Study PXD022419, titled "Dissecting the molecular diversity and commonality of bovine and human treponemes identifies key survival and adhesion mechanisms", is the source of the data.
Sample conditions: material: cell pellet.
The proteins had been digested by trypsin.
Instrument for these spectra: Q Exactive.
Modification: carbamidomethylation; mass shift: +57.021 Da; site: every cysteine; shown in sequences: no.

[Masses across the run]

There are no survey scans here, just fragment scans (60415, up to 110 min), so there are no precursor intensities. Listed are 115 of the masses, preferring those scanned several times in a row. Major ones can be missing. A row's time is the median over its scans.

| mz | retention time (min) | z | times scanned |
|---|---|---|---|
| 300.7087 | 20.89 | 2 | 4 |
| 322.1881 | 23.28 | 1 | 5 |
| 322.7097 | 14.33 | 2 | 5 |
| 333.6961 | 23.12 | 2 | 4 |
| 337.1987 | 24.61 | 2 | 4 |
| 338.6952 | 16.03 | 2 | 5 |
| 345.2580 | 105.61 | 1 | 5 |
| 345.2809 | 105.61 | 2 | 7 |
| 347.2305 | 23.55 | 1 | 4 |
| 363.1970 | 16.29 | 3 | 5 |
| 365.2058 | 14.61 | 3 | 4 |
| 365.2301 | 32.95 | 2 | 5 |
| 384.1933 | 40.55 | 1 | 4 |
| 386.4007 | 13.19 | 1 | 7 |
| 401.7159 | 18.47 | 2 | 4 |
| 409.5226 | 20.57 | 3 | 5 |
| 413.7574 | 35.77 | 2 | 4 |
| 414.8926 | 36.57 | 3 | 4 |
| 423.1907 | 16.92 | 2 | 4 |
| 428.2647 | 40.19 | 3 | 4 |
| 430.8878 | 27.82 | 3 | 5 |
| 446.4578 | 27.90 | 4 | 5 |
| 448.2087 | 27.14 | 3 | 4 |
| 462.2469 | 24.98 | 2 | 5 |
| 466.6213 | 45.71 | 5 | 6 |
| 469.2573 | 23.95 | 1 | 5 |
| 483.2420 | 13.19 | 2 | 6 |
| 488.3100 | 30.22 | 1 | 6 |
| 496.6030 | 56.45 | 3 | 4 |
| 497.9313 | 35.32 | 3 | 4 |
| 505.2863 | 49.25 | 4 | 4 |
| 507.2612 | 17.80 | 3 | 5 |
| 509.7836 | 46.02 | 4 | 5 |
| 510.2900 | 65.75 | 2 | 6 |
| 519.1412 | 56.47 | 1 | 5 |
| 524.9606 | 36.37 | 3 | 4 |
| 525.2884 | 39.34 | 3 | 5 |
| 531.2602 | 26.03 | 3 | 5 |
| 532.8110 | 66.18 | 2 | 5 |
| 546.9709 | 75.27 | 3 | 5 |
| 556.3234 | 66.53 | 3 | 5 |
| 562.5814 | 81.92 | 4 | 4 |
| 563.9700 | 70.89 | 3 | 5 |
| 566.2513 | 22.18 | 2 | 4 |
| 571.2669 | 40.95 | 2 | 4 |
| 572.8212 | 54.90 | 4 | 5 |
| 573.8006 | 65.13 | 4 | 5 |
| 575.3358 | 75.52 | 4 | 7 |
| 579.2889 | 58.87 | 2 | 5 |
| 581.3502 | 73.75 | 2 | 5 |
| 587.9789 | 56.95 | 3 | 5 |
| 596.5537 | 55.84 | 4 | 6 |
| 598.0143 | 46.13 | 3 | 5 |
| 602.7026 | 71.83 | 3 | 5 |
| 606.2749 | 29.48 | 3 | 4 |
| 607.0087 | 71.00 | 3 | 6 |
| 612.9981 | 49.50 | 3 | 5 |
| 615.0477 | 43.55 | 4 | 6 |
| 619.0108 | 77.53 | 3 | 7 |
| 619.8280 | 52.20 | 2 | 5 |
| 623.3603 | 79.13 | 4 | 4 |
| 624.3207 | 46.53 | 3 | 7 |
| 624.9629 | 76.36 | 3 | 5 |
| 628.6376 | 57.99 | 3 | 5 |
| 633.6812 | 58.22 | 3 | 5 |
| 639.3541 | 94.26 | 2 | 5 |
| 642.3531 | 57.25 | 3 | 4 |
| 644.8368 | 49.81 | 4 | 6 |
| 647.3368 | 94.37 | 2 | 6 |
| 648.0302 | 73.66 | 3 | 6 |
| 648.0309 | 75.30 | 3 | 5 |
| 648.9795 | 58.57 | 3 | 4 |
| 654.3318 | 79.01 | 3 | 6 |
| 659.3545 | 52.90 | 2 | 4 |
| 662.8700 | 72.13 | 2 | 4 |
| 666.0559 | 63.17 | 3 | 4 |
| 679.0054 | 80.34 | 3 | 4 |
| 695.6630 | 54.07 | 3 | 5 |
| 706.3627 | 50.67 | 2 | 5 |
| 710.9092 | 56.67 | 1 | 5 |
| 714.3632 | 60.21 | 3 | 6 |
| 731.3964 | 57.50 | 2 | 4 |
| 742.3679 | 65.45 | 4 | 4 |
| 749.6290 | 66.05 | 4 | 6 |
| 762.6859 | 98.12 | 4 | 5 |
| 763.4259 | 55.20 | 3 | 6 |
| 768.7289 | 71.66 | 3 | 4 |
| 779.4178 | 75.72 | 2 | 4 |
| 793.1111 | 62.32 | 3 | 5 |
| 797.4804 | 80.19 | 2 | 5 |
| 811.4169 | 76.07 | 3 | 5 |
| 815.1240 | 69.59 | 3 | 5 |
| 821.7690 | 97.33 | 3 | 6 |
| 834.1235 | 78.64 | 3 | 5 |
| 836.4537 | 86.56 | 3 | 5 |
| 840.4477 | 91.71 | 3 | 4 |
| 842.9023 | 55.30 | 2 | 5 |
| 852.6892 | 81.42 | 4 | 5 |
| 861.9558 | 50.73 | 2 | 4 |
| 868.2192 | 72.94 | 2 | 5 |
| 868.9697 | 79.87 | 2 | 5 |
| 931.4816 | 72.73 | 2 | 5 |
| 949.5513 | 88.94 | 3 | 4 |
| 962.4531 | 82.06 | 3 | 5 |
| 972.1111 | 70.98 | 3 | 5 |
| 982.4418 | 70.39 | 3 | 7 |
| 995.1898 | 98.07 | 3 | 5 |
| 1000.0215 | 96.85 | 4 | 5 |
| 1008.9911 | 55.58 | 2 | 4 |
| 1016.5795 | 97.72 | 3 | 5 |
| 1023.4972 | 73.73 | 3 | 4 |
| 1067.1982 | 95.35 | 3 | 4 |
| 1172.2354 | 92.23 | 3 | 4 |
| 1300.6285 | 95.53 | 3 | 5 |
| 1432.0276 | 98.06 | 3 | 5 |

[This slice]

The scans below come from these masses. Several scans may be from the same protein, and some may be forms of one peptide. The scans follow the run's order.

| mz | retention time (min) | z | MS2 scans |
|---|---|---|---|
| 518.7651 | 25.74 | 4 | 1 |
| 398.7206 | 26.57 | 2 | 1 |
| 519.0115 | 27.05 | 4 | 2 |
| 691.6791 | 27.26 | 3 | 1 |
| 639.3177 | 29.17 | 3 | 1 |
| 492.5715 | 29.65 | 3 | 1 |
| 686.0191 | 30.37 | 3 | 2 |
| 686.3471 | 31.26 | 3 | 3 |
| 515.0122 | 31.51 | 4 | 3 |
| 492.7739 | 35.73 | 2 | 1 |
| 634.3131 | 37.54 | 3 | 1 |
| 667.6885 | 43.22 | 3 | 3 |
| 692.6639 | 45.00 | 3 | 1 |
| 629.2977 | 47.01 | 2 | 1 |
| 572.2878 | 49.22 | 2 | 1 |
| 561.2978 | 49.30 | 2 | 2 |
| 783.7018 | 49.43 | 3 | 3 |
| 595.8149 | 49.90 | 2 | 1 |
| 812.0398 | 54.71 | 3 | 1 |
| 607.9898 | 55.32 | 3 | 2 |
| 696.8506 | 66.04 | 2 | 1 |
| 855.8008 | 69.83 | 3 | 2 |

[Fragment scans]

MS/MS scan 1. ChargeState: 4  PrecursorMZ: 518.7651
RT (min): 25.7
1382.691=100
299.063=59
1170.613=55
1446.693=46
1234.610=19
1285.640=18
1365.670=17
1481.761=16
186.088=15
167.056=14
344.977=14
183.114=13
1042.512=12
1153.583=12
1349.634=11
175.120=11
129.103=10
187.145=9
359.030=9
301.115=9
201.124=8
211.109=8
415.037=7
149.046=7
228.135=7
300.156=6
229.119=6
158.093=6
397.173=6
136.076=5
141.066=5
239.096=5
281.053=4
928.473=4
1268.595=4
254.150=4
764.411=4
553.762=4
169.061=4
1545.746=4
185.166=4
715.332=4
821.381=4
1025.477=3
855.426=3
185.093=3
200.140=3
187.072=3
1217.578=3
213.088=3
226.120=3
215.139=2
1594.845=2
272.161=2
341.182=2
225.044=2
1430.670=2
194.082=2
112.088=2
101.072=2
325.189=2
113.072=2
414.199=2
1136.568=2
Assigned peaks: 175.120 = y1 +R; 553.762 = y9++; 1234.610 = y10 +K; 1349.634 = y11 +D; 1446.693 = y12 +P; 1545.746 = y13 +V; 228.135 = b2 +LN; 414.199 = b4 +AD; 158.093 = y1-NH3; 928.473 = y8-CH4SO; 1042.512 = y9-CH4SO; 1170.613 = y10-CH4SO; 1217.578 = y10-NH3; 1285.640 = y11-CH4SO; 1382.691 = y12-CH4SO; 715.332 = y12-NH3++; 1481.761 = y13-CH4SO; 1594.845 = y14-CH4SO; 211.109 = b2-NH3; 397.173 = b4-NH3; 200.140 = a2; 300.156 = int. ADI; 301.115 = int. NAD; 341.182 = int. PDK; 101.072 = immonium Q; 112.088 = immonium R-NH3
Plausible peptides:
1. LNADIVPDKNGNM[Oxidation]TQNRR (confidence 0.90)

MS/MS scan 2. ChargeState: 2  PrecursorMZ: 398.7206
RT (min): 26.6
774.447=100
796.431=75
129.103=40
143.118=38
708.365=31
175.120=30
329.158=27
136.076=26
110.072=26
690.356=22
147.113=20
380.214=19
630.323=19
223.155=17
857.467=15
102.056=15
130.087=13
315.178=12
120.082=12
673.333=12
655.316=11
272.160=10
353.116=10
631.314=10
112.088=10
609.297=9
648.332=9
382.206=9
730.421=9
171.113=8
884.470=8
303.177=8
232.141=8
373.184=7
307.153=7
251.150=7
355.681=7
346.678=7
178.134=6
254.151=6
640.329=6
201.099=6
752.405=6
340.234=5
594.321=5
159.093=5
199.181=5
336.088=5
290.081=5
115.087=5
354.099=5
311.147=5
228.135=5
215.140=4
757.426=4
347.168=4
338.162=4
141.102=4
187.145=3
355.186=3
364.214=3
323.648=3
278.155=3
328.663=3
Assigned peaks: no assignments
Plausible peptides: not identified

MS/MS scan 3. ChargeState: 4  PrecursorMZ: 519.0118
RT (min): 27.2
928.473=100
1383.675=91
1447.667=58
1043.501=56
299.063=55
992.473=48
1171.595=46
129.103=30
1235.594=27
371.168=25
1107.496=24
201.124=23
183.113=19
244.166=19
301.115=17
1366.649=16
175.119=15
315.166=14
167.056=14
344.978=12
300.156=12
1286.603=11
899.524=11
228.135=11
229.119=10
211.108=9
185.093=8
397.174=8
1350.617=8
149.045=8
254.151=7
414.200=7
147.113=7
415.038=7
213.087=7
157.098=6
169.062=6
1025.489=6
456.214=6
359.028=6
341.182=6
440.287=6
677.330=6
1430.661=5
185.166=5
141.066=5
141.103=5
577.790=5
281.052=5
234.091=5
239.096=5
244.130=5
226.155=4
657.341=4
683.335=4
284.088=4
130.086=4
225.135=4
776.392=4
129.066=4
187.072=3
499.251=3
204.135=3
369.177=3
Relative to scan 1, the neutral mass is about 0.99 Da heavier. The peaks in common include scan 1's b2, b4 and y1. Shifted by that mass: scan 1's y10 to 1235.594, y11 to 1350.617, y12 to 1447.667.
Assigned peaks: 175.119 = y1 +R; 992.473 = y8; 1107.496 = y9 +N[Deamidated]; 1235.594 = y10 +K; 1350.617 = y11 +D; 1447.667 = y12 +P; 228.135 = b2 +LN; 414.200 = b4 +AD; 657.341 = y5-NH3; 928.473 = y8-CH4SO; 1043.501 = y9-CH4SO; 1171.595 = y10-CH4SO; 1383.675 = y12-CH4SO; 211.108 = b2-NH3; 397.174 = b4-NH3; 300.156 = int. ADI; 301.115 = int. NAD; 341.182 = int. PDK
Plausible peptides:
1. LNADIVPDKN[Deamidated]GNM[Oxidation]TQNRR (confidence 0.85)
2. none of these (confidence 0.15)

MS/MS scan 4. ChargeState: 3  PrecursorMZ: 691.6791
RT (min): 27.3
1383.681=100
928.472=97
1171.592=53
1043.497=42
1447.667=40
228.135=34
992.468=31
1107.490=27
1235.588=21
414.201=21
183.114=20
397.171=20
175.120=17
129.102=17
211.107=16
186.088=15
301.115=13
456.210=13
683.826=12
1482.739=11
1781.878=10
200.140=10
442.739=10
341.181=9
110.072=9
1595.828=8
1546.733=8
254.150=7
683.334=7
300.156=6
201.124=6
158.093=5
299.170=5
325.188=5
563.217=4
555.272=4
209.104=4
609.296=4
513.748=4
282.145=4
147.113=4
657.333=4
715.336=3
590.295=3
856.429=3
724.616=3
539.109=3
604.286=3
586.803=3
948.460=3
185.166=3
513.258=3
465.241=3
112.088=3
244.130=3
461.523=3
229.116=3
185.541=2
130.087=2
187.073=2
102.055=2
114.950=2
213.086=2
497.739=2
The same neutral mass as scan 3, at another charge and at about the same time. Recurring here: scan 3's b2, b4, y1, y8, y9, y10 and y12.
Assigned peaks: 175.120 = y1 +R; 992.468 = y8; 1107.490 = y9 +N[Deamidated]; 1235.588 = y10 +K; 1447.667 = y12 +PD; 1546.733 = y13 +V; 228.135 = b2 +LN; 299.170 = b3 +A; 414.201 = b4 +D; 158.093 = y1-NH3; 657.333 = y5-NH3; 928.472 = y8-CH4SO; 1043.497 = y9-CH4SO; 1171.592 = y10-CH4SO; 609.296 = y10-H2O++; 715.336 = y12-H2O++; 1482.739 = y13-CH4SO; 1595.828 = y14-CH4SO; 1781.878 = y16-CH4SO; 211.107 = b2-NH3; 282.145 = b3-NH3; 397.171 = b4-NH3; 200.140 = a2; 300.156 = int. ADI; 301.115 = int. NAD; 341.181 = int. PDK; 456.210 = int. PDKN[Deamidated]; 112.088 = immonium R-NH3
Plausible peptides:
1. LNADIVPDKN[Deamidated]GNM[Oxidation]TQNRR (confidence 0.95)

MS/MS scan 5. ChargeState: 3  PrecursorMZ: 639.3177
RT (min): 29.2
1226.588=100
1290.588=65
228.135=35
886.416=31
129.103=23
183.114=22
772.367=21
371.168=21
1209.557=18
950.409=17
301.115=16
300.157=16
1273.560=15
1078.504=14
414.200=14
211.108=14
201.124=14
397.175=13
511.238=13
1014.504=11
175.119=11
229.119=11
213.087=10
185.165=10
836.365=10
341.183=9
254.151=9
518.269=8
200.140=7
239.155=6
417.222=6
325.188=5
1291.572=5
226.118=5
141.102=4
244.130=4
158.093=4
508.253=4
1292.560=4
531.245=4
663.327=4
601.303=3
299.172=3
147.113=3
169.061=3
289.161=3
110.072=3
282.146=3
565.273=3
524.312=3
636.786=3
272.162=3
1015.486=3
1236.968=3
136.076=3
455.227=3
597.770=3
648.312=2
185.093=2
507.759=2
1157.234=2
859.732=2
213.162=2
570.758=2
Against scan 1, the neutral mass is about 156.10 Da lighter. The peaks in common include scan 1's b2, b4 and y1. Shifted by that mass: that scan's y10 to 1078.504 (y9 here), y12 to 1290.588 (y11 here).
Assigned peaks: 175.119 = y1 +R; 289.161 = y2 +N; 417.222 = y3 +Q; 518.269 = y4 +T; 836.365 = y7 +GNM[Oxidation]; 950.409 = y8 +N; 1078.504 = y9 +K; 1290.588 = y11 +PD; 228.135 = b2 +LN; 299.172 = b3 +A; 414.200 = b4 +D; 158.093 = y1-NH3; 601.303 = y5-CH4SO; 772.367 = y7-CH4SO; 886.416 = y8-CH4SO; 1014.504 = y9-CH4SO; 531.245 = y9-NH3++; 1226.588 = y11-CH4SO; 1273.560 = y11-NH3; 636.786 = y11-H2O++; 211.108 = b2-NH3; 282.146 = b3-NH3; 397.175 = b4-NH3; 200.140 = a2; 300.157 = int. ADI; 301.115 = int. NAD; 341.183 = int. PDK; 455.227 = int. PDKN
Plausible peptides:
1. LNADIVPDKNGNM[Oxidation]TQNR (confidence 0.99)

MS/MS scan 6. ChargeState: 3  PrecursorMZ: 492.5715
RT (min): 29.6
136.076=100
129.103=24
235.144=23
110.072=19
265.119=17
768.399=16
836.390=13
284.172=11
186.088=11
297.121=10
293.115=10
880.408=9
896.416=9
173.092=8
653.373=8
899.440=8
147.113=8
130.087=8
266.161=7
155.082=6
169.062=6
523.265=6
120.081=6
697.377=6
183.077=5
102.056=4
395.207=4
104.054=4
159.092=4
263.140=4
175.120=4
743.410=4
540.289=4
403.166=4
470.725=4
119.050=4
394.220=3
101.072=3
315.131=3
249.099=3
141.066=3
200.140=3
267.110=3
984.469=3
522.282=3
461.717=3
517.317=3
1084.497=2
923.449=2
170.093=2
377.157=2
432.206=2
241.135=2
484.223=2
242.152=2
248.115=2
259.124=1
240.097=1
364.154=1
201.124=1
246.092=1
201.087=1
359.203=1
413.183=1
Assigned peaks: 147.113 = y1 +K; 284.172 = y2 +H; 540.289 = y4 +QQ; 653.373 = y5 +L; 768.399 = y6 +D; 899.440 = y7 +M; 263.140 = b2 +VY; 129.103 = y1-H2O; 130.087 = y1-NH3; 266.161 = y2-H2O; 394.220 = y3-H2O; 395.207 = y3-NH3; 522.282 = y4-H2O; 523.265 = y4-NH3; 235.144 = a2; 173.092 = int. EA-CO; 183.077 = int. EA-H2O; 186.088 = int. AN; 201.087 = int. EA; 242.152 = int. LQ; 246.092 = int. NM; 265.119 = int. YE-CO; 293.115 = int. YE; 297.121 = int. EAN-H2O; 315.131 = int. EAN; 364.154 = int. YEA; 101.072 = immonium Q; 102.056 = immonium E; 104.054 = immonium M; 110.072 = immonium H; 136.076 = immonium Y
Plausible peptides:
1. VYEANMDLQQHK (confidence 0.99)

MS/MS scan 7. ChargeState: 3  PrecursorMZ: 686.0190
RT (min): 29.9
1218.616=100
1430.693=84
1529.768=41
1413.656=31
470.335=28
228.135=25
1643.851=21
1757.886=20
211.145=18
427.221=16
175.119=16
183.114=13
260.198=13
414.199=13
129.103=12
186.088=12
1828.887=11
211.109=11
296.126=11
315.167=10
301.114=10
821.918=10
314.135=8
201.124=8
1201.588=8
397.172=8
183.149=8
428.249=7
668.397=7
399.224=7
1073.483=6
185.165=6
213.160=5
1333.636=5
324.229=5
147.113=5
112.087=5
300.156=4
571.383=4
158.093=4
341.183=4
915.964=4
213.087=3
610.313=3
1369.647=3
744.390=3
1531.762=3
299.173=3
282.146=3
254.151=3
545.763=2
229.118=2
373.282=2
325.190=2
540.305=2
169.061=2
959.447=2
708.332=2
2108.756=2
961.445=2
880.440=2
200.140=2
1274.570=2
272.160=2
Relative to scan 1, this peptide measures about 16.00 Da lighter. The peaks in common include scan 1's b2, b4 and y1. Shifted by that mass, divided by the ion's charge: that scan's y9++ to 545.763, y10 to 1218.616, y11 to 1333.636, y12 to 1430.693, y13 to 1529.768.
Assigned peaks: 175.119 = y1 +R; 545.763 = y9++; 1218.616 = y10 +K; 1333.636 = y11 +D; 1430.693 = y12 +P; 1529.768 = y13 +V; 821.918 = y14++ +I; 1757.886 = y15 +D; 610.313 = y16+++ +A; 228.135 = b2 +LN; 299.173 = b3 +A; 414.199 = b4 +D; 158.093 = y1-NH3; 959.447 = y8-NH3; 1073.483 = y9-NH3; 1201.588 = y10-NH3; 1413.656 = y12-NH3; 211.109 = b2-NH3; 282.146 = b3-NH3; 397.172 = b4-NH3; 200.140 = a2; 185.165 = int. IV-CO; 186.088 = int. NA; 201.124 = int. DI-CO; 213.087 = int. PD; 213.160 = int. IV; 229.118 = int. DI; 300.156 = int. ADI; 301.114 = int. NAD; 341.183 = int. PDK; 399.224 = int. ADIV; 112.087 = immonium R-NH3
Plausible peptides:
1. LNADIVPDKNGNMTQNRR (confidence 0.99)

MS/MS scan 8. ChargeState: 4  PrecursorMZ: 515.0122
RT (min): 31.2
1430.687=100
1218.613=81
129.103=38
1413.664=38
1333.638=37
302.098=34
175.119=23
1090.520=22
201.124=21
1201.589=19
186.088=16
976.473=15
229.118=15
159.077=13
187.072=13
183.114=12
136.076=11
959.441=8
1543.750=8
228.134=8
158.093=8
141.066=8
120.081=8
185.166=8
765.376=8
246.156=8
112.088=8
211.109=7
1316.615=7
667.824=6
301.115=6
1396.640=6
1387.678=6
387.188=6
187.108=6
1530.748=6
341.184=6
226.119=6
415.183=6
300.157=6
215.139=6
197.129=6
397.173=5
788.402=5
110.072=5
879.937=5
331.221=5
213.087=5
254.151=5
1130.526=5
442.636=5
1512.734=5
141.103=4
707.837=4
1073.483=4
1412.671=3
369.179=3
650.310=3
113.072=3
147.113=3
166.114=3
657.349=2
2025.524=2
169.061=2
Against scan 7, this peptide measures about 0.98 Da heavier. Recurring here: that scan's y1, y10, y11 and y12. Shifted by that mass: that scan's b2 to 229.118, b3 to 300.157, b4 to 415.183.
Assigned peaks: 175.119 = y1 +R; 331.221 = y2 +R; 166.114 = y2++; 976.473 = y8; 1090.520 = y9 +N; 1218.613 = y10 +K; 1333.638 = y11 +D; 1430.687 = y12 +P; 765.376 = y13++ +V; 229.118 = b2 +LN[Deamidated]; 300.157 = b3 +A; 415.183 = b4 +D; 158.093 = y1-NH3; 657.349 = y5-NH3; 959.441 = y8-NH3; 1073.483 = y9-NH3; 1201.589 = y10-NH3; 1316.615 = y11-NH3; 1412.671 = y12-H2O; 1413.664 = y12-NH3; 1512.734 = y13-NH3; 211.109 = b2-H2O; 397.173 = b4-H2O; 201.124 = a2; 387.188 = a4; 159.077 = int. N[Deamidated]A-CO; 187.072 = int. N[Deamidated]A; 197.129 = int. VP; 213.087 = int. PD; 302.098 = int. N[Deamidated]AD; 341.184 = int. PDK; 112.088 = immonium R-NH3
Plausible peptides:
1. LN[Deamidated]ADIVPDKNGNMTQNRR (confidence 0.95)

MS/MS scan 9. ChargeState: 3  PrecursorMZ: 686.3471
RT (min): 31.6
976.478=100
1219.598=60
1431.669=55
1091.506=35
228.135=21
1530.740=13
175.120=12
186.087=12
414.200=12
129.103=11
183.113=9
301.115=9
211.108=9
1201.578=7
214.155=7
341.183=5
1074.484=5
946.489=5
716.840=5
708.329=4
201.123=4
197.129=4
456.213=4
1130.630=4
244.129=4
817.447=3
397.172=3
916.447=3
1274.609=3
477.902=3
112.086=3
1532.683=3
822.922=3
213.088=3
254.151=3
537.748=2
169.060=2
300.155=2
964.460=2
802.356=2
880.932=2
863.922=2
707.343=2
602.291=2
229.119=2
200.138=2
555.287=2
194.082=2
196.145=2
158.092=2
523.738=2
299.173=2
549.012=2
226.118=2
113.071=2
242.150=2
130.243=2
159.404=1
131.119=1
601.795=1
Relative to scan 7, this peptide measures about 0.98 Da heavier. Recurring here: scan 7's b2, b3, b4 and y1. Shifted by that mass: scan 7's y10 to 1219.598, y12 to 1431.669, y13 to 1530.740.
Assigned peaks: 175.120 = y1 +R; 976.478 = y8; 1091.506 = y9 +N[Deamidated]; 1219.598 = y10 +K; 1431.669 = y12 +PD; 1530.740 = y13 +V; 228.135 = b2 +LN; 299.173 = b3 +A; 414.200 = b4 +D; 158.092 = y1-NH3; 1074.484 = y9-NH3; 537.748 = y9-NH3++; 1201.578 = y10-H2O; 601.795 = y10-NH3++; 707.343 = y12-H2O++; 211.108 = b2-NH3; 397.172 = b4-NH3; 200.138 = a2; 186.087 = int. NA; 197.129 = int. VP; 201.123 = int. DI-CO; 213.088 = int. PD; 229.119 = int. DI; 244.129 = int. DK; 300.155 = int. ADI; 301.115 = int. NAD; 341.183 = int. PDK; 456.213 = int. PDKN[Deamidated]; 112.086 = immonium R-NH3
Plausible peptides:
1. LNADIVPDKN[Deamidated]GNMTQNRR (confidence 0.85)
2. LNADIVPDKNGNMTQN[Deamidated]RR (confidence 0.05)
The fragments leave the site open.

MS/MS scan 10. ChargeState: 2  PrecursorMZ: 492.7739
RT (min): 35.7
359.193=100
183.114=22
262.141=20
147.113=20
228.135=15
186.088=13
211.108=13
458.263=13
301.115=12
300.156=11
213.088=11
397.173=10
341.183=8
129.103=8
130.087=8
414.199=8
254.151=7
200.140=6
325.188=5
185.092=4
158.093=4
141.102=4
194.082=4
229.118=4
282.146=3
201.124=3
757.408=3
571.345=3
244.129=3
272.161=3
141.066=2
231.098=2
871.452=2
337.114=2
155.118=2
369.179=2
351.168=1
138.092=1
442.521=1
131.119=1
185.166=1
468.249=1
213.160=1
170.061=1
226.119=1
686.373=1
Compared with scan 7, this peptide measures about 1071.50 Da lighter. The peaks in common include that scan's b2 and b4. Shifted by that mass: that scan's y10 to 147.113 (y1 here), y11 to 262.141 (y2 here), y12 to 359.193 (y3 here), y13 to 458.263 (y4 here), y15 to 686.373 (y6 here).
Assigned peaks: 147.113 = y1 +K; 262.141 = y2 +D; 359.193 = y3 +P; 458.263 = y4 +V; 571.345 = y5 +I; 686.373 = y6 +D; 757.408 = y7 +A; 871.452 = y8 +N; 228.135 = b2 +LN; 414.199 = b4 +AD; 129.103 = y1-H2O; 130.087 = y1-NH3; 244.129 = y2-H2O; 341.183 = y3-H2O; 211.108 = b2-NH3; 282.146 = b3-NH3; 397.173 = b4-NH3; 200.140 = a2; 158.093 = int. NA-CO; 185.092 = int. PD-CO; 185.166 = int. IV-CO; 186.088 = int. NA; 201.124 = int. DI-CO; 213.088 = int. PD; 213.160 = int. IV; 229.118 = int. DI; 300.156 = int. ADI; 301.115 = int. NAD
Plausible peptides:
1. LNADIVPDK (confidence 0.99)

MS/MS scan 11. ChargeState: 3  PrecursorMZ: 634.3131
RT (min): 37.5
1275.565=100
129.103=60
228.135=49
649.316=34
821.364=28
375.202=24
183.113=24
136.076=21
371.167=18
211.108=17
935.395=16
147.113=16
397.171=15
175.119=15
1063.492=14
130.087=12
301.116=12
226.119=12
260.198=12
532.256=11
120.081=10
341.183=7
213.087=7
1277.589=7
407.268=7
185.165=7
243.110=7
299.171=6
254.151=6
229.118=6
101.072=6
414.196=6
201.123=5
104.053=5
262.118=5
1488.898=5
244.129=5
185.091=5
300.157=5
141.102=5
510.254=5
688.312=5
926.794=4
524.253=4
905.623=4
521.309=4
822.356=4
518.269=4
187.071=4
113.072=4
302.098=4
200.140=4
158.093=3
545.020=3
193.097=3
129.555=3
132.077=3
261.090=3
Compared with scan 9, this peptide measures about 156.10 Da lighter. Shared peaks include that scan's b2, b3, b4 and y1. Moved by the same mass: that scan's y9 to 935.395 (y8 here), y10 to 1063.492 (y9 here), y12 to 1275.565 (y11 here).
Assigned peaks: 175.119 = y1 +R; 518.269 = y4 +TQN; 649.316 = y5 +M; 821.364 = y7 +GN[Deamidated]; 935.395 = y8 +N; 1063.492 = y9 +K; 532.256 = y9++; 1275.565 = y11 +PD; 228.135 = b2 +LN; 299.171 = b3 +A; 414.196 = b4 +D; 158.093 = y1-NH3; 211.108 = b2-NH3; 397.171 = b4-NH3; 510.254 = b5-NH3; 200.140 = a2; 185.091 = int. PD-CO; 187.071 = int. AD; 201.123 = int. DI-CO; 213.087 = int. PD; 229.118 = int. DI; 243.110 = int. QN; 244.129 = int. DK; 300.157 = int. ADI; 301.116 = int. NAD; 341.183 = int. PDK; 101.072 = immonium Q; 104.053 = immonium M
Plausible peptides:
1. LNADIVPDKNGN[Deamidated]MTQNR (confidence 0.85)
2. LNADIVPDKN[Deamidated]GNMTQNR (confidence 0.10)
The fragments leave the site open.

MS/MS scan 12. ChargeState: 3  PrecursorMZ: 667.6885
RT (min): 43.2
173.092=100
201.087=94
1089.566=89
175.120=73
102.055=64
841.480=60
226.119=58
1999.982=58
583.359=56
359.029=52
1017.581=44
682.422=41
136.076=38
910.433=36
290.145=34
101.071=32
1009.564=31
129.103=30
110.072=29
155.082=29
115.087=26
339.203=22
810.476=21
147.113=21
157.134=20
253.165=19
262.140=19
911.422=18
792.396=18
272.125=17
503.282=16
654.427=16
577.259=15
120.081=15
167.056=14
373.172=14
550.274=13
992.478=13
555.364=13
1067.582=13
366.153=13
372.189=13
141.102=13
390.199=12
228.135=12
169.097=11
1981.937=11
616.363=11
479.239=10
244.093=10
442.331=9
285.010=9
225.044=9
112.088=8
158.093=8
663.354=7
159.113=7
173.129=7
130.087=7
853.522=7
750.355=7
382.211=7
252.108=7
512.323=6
Assigned peaks: 147.113 = y1 +K; 262.140 = y2 +D; 390.199 = y3 +Q; 503.282 = y4 +L; 616.363 = y5 +I; 841.480 = y7 +PQ; 1009.564 = y9 +PA; 201.087 = b2 +AE; 272.125 = b3 +A; 750.355 = b7; 992.478 = b9 +IE; 129.103 = y1-H2O; 130.087 = y1-NH3; 372.189 = y3-H2O; 373.172 = y3-NH3; 173.092 = a2; 339.203 = int. PQI; 366.153 = int. NNH; 479.239 = int. LNNH; 101.071 = immonium Q; 102.055 = immonium E; 110.072 = immonium H
Plausible peptides:
1. AEALNNHIEPAPQILQDK (confidence 0.99)

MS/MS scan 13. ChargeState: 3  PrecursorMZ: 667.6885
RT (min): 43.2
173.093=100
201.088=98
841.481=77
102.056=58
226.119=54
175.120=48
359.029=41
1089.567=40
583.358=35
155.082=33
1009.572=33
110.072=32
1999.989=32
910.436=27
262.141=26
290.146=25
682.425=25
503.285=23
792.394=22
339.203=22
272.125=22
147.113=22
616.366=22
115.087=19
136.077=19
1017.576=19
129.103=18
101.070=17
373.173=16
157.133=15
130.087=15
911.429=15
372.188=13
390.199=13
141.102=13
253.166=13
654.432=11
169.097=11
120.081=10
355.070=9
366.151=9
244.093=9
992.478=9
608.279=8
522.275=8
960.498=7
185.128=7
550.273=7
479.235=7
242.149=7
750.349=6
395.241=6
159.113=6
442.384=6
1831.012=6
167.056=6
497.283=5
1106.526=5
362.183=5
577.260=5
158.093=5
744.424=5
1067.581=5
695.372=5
The same precursor as scan 12 and at about the same time. The peaks in common include that scan's b9, y1, y2, y3, y4, y5, y7 and y9.
Assigned peaks: 147.113 = y1 +K; 262.141 = y2 +D; 390.199 = y3 +Q; 503.285 = y4 +L; 616.366 = y5 +I; 744.424 = y6 +Q; 841.481 = y7 +P; 1009.572 = y9 +PA; 201.088 = b2 +AE; 272.125 = b3 +A; 750.349 = b7; 992.478 = b9 +IE; 129.103 = y1-H2O; 130.087 = y1-NH3; 372.188 = y3-H2O; 373.173 = y3-NH3; 173.093 = a2; 141.102 = int. PA-CO; 157.133 = int. AL-CO; 169.097 = int. PA; 185.128 = int. AL; 226.119 = int. PQ; 242.149 = int. QI; 244.093 = int. QD; 339.203 = int. PQI; 366.151 = int. NNH; 479.235 = int. LNNH; 695.372 = int. PQILQD; 101.070 = immonium Q; 102.056 = immonium E; 110.072 = immonium H
Plausible peptides:
1. AEALNNHIEPAPQILQDK (confidence 0.99)

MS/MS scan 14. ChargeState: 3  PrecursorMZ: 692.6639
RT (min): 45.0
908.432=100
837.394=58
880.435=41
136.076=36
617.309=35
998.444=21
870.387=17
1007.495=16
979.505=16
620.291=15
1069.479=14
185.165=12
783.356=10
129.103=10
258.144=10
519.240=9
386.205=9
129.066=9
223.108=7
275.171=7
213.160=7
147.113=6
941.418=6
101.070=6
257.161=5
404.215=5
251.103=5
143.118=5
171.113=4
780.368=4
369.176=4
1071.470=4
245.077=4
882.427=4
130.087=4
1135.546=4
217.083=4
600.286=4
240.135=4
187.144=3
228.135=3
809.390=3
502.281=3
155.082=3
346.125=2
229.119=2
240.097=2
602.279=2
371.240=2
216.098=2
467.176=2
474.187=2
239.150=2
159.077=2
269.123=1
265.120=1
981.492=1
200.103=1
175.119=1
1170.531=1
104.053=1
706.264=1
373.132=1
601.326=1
Assigned peaks: 147.113 = y1 +K; 275.171 = y2 +Q; 404.215 = y3 +E; 519.240 = y4 +D; 620.291 = y5 +T; 783.356 = y6 +Y; 870.387 = y7 +S; 941.418 = y8 +A; 998.444 = y9 +G; 1069.479 = y10 +A; 371.240 = b3 +RTI; 502.281 = b4 +M; 617.309 = b5 +D; 780.368 = b6 +Y; 837.394 = b7 +G; 908.432 = b8 +A; 1007.495 = b9 +V; 1135.546 = b11 +AG; 129.103 = y1-H2O; 130.087 = y1-NH3; 257.161 = y2-H2O; 258.144 = y2-NH3; 386.205 = y3-H2O; 602.279 = y5-H2O; 600.286 = b5-NH3; 880.435 = a8; 979.505 = a9; 129.066 = int. GA; 143.118 = int. AV-CO; 159.077 = int. AS; 171.113 = int. AV; 200.103 = int. AGA; 216.098 = int. GAS; 217.083 = int. TD; 223.108 = int. SY-CO; 228.135 = int. GAV; 245.077 = int. DE; 251.103 = int. SY; 265.120 = int. YT; 346.125 = int. TDE; 467.176 = int. SYTD; 474.187 = int. TDEQ; 101.070 = immonium Q; 104.053 = immonium M; 136.076 = immonium Y
Plausible peptides:
1. RTIMDYGAVAGASYTDEQK (confidence 0.99)

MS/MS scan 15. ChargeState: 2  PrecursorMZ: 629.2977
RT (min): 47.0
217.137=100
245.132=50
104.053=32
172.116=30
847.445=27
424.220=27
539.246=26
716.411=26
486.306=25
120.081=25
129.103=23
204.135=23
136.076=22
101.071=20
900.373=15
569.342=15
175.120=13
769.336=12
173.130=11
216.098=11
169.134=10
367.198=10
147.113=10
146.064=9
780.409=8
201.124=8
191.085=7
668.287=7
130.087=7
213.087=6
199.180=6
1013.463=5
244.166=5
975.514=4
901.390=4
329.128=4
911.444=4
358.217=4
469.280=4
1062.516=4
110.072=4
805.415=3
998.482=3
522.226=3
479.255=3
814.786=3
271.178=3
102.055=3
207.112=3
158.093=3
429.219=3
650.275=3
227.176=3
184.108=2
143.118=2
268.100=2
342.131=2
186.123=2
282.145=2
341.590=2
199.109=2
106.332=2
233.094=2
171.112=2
Assigned peaks: 147.113 = y1 +K; 204.135 = y2 +G; 367.198 = y3 +Y; 424.220 = y4 +G; 539.246 = y5 +N[Deamidated]; 668.287 = y6 +E; 769.336 = y7 +T; 900.373 = y8 +M; 1013.463 = y9 +I; 245.132 = b2 +ML; 358.217 = b3 +I; 129.103 = y1-H2O; 130.087 = y1-NH3; 186.123 = y2-H2O; 650.275 = y6-H2O; 217.137 = a2; 199.180 = int. LI-CO; 227.176 = int. LI; 233.094 = int. MT; 102.055 = immonium E; 104.053 = immonium M; 136.076 = immonium Y
Plausible peptides:
1. MLIMTEN[Deamidated]GYGK (confidence 0.99)

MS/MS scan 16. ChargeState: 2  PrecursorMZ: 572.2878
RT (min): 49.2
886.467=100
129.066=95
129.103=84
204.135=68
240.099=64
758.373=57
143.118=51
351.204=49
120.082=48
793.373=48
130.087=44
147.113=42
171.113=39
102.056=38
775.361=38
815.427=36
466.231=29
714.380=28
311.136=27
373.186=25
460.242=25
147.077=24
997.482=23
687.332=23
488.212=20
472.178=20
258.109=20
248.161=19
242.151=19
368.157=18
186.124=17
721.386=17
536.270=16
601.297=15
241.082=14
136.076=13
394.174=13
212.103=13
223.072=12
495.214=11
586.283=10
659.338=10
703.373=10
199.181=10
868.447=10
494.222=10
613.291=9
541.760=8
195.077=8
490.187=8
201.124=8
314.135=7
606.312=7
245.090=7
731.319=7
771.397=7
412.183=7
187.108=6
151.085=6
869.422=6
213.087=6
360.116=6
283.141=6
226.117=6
Assigned peaks: 147.113 = y1 +K; 204.135 = y2 +G; 351.204 = y3 +F; 488.212 = y4 +D[Cation:Na]; 601.297 = y5 +I; 714.380 = y6 +L; 815.427 = y7 +T; 886.467 = y8 +A; 258.109 = b2 +EQ; 793.373 = b7; 129.103 = y1-H2O; 130.087 = y1-NH3; 186.124 = y2-H2O; 187.108 = y2-NH3; 240.099 = b2-H2O; 241.082 = b2-NH3; 311.136 = b3-H2O; 412.183 = b4-H2O; 775.361 = b7-H2O; 102.056 = a1; 120.082 = immonium F
Plausible peptides:
1. EQATLIDFGK and a sodium ion in place of a proton (+21.982 Da), position not fixed by the fragments (confidence 0.90)

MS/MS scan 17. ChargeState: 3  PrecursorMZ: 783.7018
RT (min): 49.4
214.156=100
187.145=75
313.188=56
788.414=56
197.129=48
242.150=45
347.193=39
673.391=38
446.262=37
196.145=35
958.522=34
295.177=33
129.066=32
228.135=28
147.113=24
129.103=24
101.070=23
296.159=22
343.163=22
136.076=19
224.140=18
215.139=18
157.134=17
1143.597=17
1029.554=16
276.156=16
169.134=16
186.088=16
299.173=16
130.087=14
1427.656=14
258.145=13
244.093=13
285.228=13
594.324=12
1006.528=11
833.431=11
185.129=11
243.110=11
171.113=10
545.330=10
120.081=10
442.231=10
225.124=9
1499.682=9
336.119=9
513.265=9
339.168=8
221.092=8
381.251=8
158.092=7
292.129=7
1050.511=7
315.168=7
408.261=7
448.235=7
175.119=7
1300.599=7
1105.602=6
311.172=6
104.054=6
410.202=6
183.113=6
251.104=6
Assigned peaks: 175.119 = y1 +R; 448.235 = y4 +AAM; 833.431 = y7 +EQK; 1427.656 = y13; 215.139 = b2 +TI; 1050.511 = b11; 1300.599 = b13 +SY; 158.092 = y1-NH3; 197.129 = b2-H2O; 187.145 = a2; 101.070 = immonium Q; 104.054 = immonium M; 136.076 = immonium Y
Plausible peptides:
1. TIMDYGAVAGASYTDEQKAAMR (confidence 0.90)

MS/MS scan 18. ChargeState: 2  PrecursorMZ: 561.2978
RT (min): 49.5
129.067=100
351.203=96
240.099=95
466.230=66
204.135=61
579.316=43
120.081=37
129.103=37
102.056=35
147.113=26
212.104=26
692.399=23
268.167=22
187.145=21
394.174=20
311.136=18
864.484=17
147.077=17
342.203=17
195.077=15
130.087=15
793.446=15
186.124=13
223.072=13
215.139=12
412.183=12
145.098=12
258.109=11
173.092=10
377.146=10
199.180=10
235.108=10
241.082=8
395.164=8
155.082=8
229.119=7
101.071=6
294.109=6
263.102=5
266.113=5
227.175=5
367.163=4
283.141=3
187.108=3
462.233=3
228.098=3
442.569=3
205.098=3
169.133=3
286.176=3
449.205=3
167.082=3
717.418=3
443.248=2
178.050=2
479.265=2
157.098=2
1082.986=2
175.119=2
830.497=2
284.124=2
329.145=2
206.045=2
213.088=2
Against scan 16, the neutral mass is about 21.98 Da lighter. The peaks in common include scan 16's b2, y1, y2 and y3. Moved by the same mass: scan 16's y4 to 466.230, y5 to 579.316, y6 to 692.399, y7 to 793.446, y8 to 864.484.
Assigned peaks: 147.113 = y1 +K; 204.135 = y2 +G; 351.203 = y3 +F; 466.230 = y4 +D; 579.316 = y5 +I; 692.399 = y6 +L; 793.446 = y7 +T; 864.484 = y8 +A; 258.109 = b2 +EQ; 329.145 = b3 +A; 129.103 = y1-H2O; 130.087 = y1-NH3; 186.124 = y2-H2O; 187.108 = y2-NH3; 449.205 = y4-NH3; 240.099 = b2-H2O; 241.082 = b2-NH3; 311.136 = b3-H2O; 412.183 = b4-H2O; 102.056 = a1; 145.098 = int. AT-CO; 155.082 = int. AT-H2O; 173.092 = int. AT; 187.145 = int. TL-CO; 199.180 = int. LI-CO; 205.098 = int. FG; 215.139 = int. TL; 227.175 = int. LI; 229.119 = int. ID; 235.108 = int. DF-CO; 263.102 = int. DF; 268.167 = int. ATL-H2O; 286.176 = int. ATL; 342.203 = int. LID; 443.248 = int. TLID; 101.071 = immonium Q; 120.081 = immonium F
Plausible peptides:
1. EQATLIDFGK (confidence 0.99)

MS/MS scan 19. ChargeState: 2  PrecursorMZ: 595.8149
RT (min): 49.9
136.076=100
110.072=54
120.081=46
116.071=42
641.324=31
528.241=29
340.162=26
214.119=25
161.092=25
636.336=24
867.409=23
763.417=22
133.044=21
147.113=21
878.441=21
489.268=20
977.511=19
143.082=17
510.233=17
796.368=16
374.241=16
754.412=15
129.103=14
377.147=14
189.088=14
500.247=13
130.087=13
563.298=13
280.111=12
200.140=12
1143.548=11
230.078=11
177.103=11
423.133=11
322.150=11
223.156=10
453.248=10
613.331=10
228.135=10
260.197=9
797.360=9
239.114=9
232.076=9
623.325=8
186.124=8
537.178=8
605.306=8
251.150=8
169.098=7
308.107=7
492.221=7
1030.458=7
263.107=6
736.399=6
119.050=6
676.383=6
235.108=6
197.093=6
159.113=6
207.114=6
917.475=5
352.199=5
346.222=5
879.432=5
Assigned peaks: 563.298 = y5; 676.383 = y6 +I; 763.417 = y7 +S; 878.441 = y8 +D; 977.511 = y9 +V; 214.119 = b2 +VN; 197.093 = b2-NH3; 186.124 = a2
Plausible peptides:
1. VNVDSISIMGR (confidence 0.90)
Likely co-fragmented peptide: STTTHILYACFDNIK/3 at m/z 595.30, with 147.113 = y1; 189.088 = b2; 260.197 = y2; 374.241 = y3; 489.268 = y4; 528.241 = b5; 636.336 = y5; 641.324 = b6; 754.412 = b7; 796.368 = y6; 867.409 = y7; 917.475 = b8; 1143.548 = y9

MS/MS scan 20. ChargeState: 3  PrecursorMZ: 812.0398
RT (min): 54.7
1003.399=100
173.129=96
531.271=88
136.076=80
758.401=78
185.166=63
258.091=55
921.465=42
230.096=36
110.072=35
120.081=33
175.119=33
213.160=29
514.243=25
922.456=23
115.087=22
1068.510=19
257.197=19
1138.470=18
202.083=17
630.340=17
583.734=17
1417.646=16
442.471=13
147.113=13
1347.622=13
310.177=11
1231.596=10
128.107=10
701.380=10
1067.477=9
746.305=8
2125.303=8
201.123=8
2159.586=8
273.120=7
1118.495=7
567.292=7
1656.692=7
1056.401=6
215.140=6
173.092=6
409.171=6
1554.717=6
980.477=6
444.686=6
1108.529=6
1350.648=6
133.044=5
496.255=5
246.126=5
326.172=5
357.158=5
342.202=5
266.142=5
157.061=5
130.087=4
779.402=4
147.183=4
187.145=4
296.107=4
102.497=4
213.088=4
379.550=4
Assigned peaks: 175.119 = y1 +R; 531.271 = y4 +PCV; 266.142 = y4++; 630.340 = y5 +V; 701.380 = y6 +A; 758.401 = y7 +G; 921.465 = y8 +Y; 1231.596 = y10 +YF; 1417.646 = y12 +AD; 1554.717 = y13 +H; 201.123 = b2 +SI; 514.243 = y4-NH3; 173.129 = a2; 230.096 = int. PC-CO; 258.091 = int. PC; 357.158 = int. VPC; 110.072 = immonium H; 120.081 = immonium F; 133.044 = immonium C(cam); 136.076 = immonium Y
Plausible peptides:
1. SIPCYGTTHADYFYGAVPCVR (confidence 0.99)

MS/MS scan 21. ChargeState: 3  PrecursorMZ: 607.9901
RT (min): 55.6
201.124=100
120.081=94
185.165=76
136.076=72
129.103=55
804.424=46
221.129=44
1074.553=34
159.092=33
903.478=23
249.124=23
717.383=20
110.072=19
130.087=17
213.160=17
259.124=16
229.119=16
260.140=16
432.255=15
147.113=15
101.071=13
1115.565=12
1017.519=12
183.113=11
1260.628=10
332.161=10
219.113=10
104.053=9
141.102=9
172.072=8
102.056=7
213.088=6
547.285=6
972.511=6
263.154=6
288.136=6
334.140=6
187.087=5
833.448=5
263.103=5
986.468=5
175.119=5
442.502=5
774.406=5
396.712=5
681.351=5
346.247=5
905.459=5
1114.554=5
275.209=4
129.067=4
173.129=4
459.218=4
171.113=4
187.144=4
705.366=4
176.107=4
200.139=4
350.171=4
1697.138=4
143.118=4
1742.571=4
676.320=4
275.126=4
Assigned peaks: 147.113 = y1 +K; 432.255 = y3 +RE; 547.285 = y4 +D; 717.383 = y6 +GI; 804.424 = y7 +S; 903.478 = y8 +V; 1017.519 = y9 +N; 1074.553 = y10 +G; 1260.628 = y11 +W; 681.351 = y12++ +T; 213.160 = b2 +LV; 129.103 = y1-H2O; 130.087 = y1-NH3; 259.124 = y2-NH3; 185.165 = a2; 143.118 = int. GI-CO; 171.113 = int. GI; 172.072 = int. GN; 173.129 = int. VT-CO; 183.113 = int. VT-H2O; 201.124 = int. VT; 221.129 = int. TF-CO; 229.119 = int. ID; 249.124 = int. TF; 260.140 = int. TW-CO; 288.136 = int. TW; 332.161 = int. TFT-H2O; 350.171 = int. TFT; 102.056 = immonium E; 120.081 = immonium F; 159.092 = immonium W
Plausible peptides:
1. LVTFTWGNVSGIDREK (confidence 0.99)

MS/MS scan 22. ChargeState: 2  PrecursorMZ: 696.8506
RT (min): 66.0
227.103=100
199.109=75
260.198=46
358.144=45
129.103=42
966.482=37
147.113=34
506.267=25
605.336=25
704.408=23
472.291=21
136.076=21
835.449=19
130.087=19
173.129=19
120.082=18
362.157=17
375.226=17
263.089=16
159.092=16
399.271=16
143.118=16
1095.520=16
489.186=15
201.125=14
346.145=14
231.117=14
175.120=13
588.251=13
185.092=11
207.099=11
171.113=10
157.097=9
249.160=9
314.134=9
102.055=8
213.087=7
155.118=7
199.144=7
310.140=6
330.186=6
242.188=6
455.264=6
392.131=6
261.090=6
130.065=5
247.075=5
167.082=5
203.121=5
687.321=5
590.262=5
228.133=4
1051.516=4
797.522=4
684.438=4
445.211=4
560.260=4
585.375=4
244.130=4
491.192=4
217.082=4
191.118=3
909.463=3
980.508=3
Assigned peaks: 147.113 = y1 +K; 260.198 = y2 +L; 375.226 = y3 +D; 506.267 = y4 +M; 605.336 = y5 +V; 704.408 = y6 +V; 835.449 = y7 +M; 966.482 = y8 +M; 1095.520 = y9 +E; 201.125 = b2 +LS; 129.103 = y1-H2O; 130.087 = y1-NH3; 242.188 = y2-H2O; 173.129 = a2; 314.134 = int. SPE; 330.186 = int. MVV; 346.145 = int. VMD; 358.144 = int. PEM; 362.157 = int. MMV; 392.131 = int. EMM; 445.211 = int. VVMD; 489.186 = int. PEMM; 588.251 = int. PEMMV; 687.321 = int. PEMMVV; 102.055 = immonium E
Plausible peptides:
1. LSPEMMVVMDLK (confidence 0.99)

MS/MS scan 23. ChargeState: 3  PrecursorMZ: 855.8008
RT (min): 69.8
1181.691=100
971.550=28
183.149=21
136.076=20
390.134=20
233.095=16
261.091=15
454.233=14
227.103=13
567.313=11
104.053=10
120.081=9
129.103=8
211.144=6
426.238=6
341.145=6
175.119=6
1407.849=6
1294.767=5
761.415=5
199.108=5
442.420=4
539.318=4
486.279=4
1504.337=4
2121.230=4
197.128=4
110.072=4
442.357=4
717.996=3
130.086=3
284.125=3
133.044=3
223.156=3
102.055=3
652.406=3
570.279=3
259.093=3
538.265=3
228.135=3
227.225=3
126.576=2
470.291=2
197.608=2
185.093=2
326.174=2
Assigned peaks: 175.119 = y1 +R; 761.415 = y6; 971.550 = y8 +PI; 486.279 = y8++; 1181.691 = y10 +PI; 1294.767 = y11 +I; 1407.849 = y12 +L; 261.091 = b2 +ME; 390.134 = b3 +E; 233.095 = a2; 183.149 = int. IP-CO; 199.108 = int. TP; 211.144 = int. IP; 227.103 = int. PE; 228.135 = int. GGI; 259.093 = int. EE; 284.125 = int. PEG; 341.145 = int. PEGG; 454.233 = int. PEGGI; 567.313 = int. PEGGIL; 570.279 = int. PIETE; 102.055 = immonium E; 104.053 = immonium M
Plausible peptides:
1. MEEITTPEGGILIPIPIETEVKR (confidence 0.90)

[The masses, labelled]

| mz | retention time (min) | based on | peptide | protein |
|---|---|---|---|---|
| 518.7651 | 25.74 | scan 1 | LNADIVPDKNGNM[Oxidation]TQNRR | flaA |
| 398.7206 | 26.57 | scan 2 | unknown | - |
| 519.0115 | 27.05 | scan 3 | LNADIVPDKN[Deamidated]GNM[Oxidation]TQNRR | flaA |
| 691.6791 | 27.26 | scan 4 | LNADIVPDKN[Deamidated]GNM[Oxidation]TQNRR | flaA |
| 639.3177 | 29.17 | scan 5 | LNADIVPDKNGNM[Oxidation]TQNR | flaA |
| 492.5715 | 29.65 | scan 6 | VYEANMDLQQHK | araD |
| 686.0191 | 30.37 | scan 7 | LNADIVPDKNGNMTQNRR | flaA |
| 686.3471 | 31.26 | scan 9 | LNADIVPDKN[Deamidated]GNMTQNRR (site uncertain) | flaA |
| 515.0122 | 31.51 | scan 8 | LN[Deamidated]ADIVPDKNGNMTQNRR | flaA |
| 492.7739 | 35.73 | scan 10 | LNADIVPDK | flaA |
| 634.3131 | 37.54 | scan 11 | LNADIVPDKNGN[Deamidated]MTQNR (site uncertain) | flaA |
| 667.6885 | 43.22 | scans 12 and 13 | AEALNNHIEPAPQILQDK | araD |
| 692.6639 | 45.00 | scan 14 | RTIMDYGAVAGASYTDEQK | flaA |
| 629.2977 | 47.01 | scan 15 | MLIMTEN[Deamidated]GYGK | gyrA |
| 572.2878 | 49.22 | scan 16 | EQATLIDFGK and a sodium ion in place of a proton (+21.982 Da), position not fixed by the fragments | flaA |
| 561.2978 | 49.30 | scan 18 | EQATLIDFGK | flaA |
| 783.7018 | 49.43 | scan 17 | TIMDYGAVAGASYTDEQKAAMR | flaA |
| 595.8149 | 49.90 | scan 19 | VNVDSISIMGR | gyrA |
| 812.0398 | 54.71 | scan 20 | SIPCYGTTHADYFYGAVPCVR | araD |
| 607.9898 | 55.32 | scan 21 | LVTFTWGNVSGIDREK | araD |
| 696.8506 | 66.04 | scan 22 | LSPEMMVVMDLK | araD |
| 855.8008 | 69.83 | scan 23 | MEEITTPEGGILIPIPIETEVKR | gyrA |

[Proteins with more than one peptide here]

- Scans 1, 3, 4, 5, 7, 8, 9, 10, 11, 14, 16, 17 and 18: 6 peptides of Flagellar filament outer layer protein (flaA, A0A0B7GZY3, Treponema phagedenis). These scans cover residues 22-71 of its 360 residues.
- Scans 6, 12, 13, 20, 21 and 22: 5 peptides of L-ribulose-5-phosphate 4-epimerase (araD, A0A0B7GQD3, Treponema phagedenis). These scans cover residues 50-77, 92-103, 150-170 and 250-267 of its 285 residues.
- Scans 15, 19 and 23: 3 peptides of DNA gyrase subunit A (gyrA, A0A0B7GWI4, Treponema phagedenis). These scans cover residues 1-23, 715-725 and 778-788 of its 838 residues.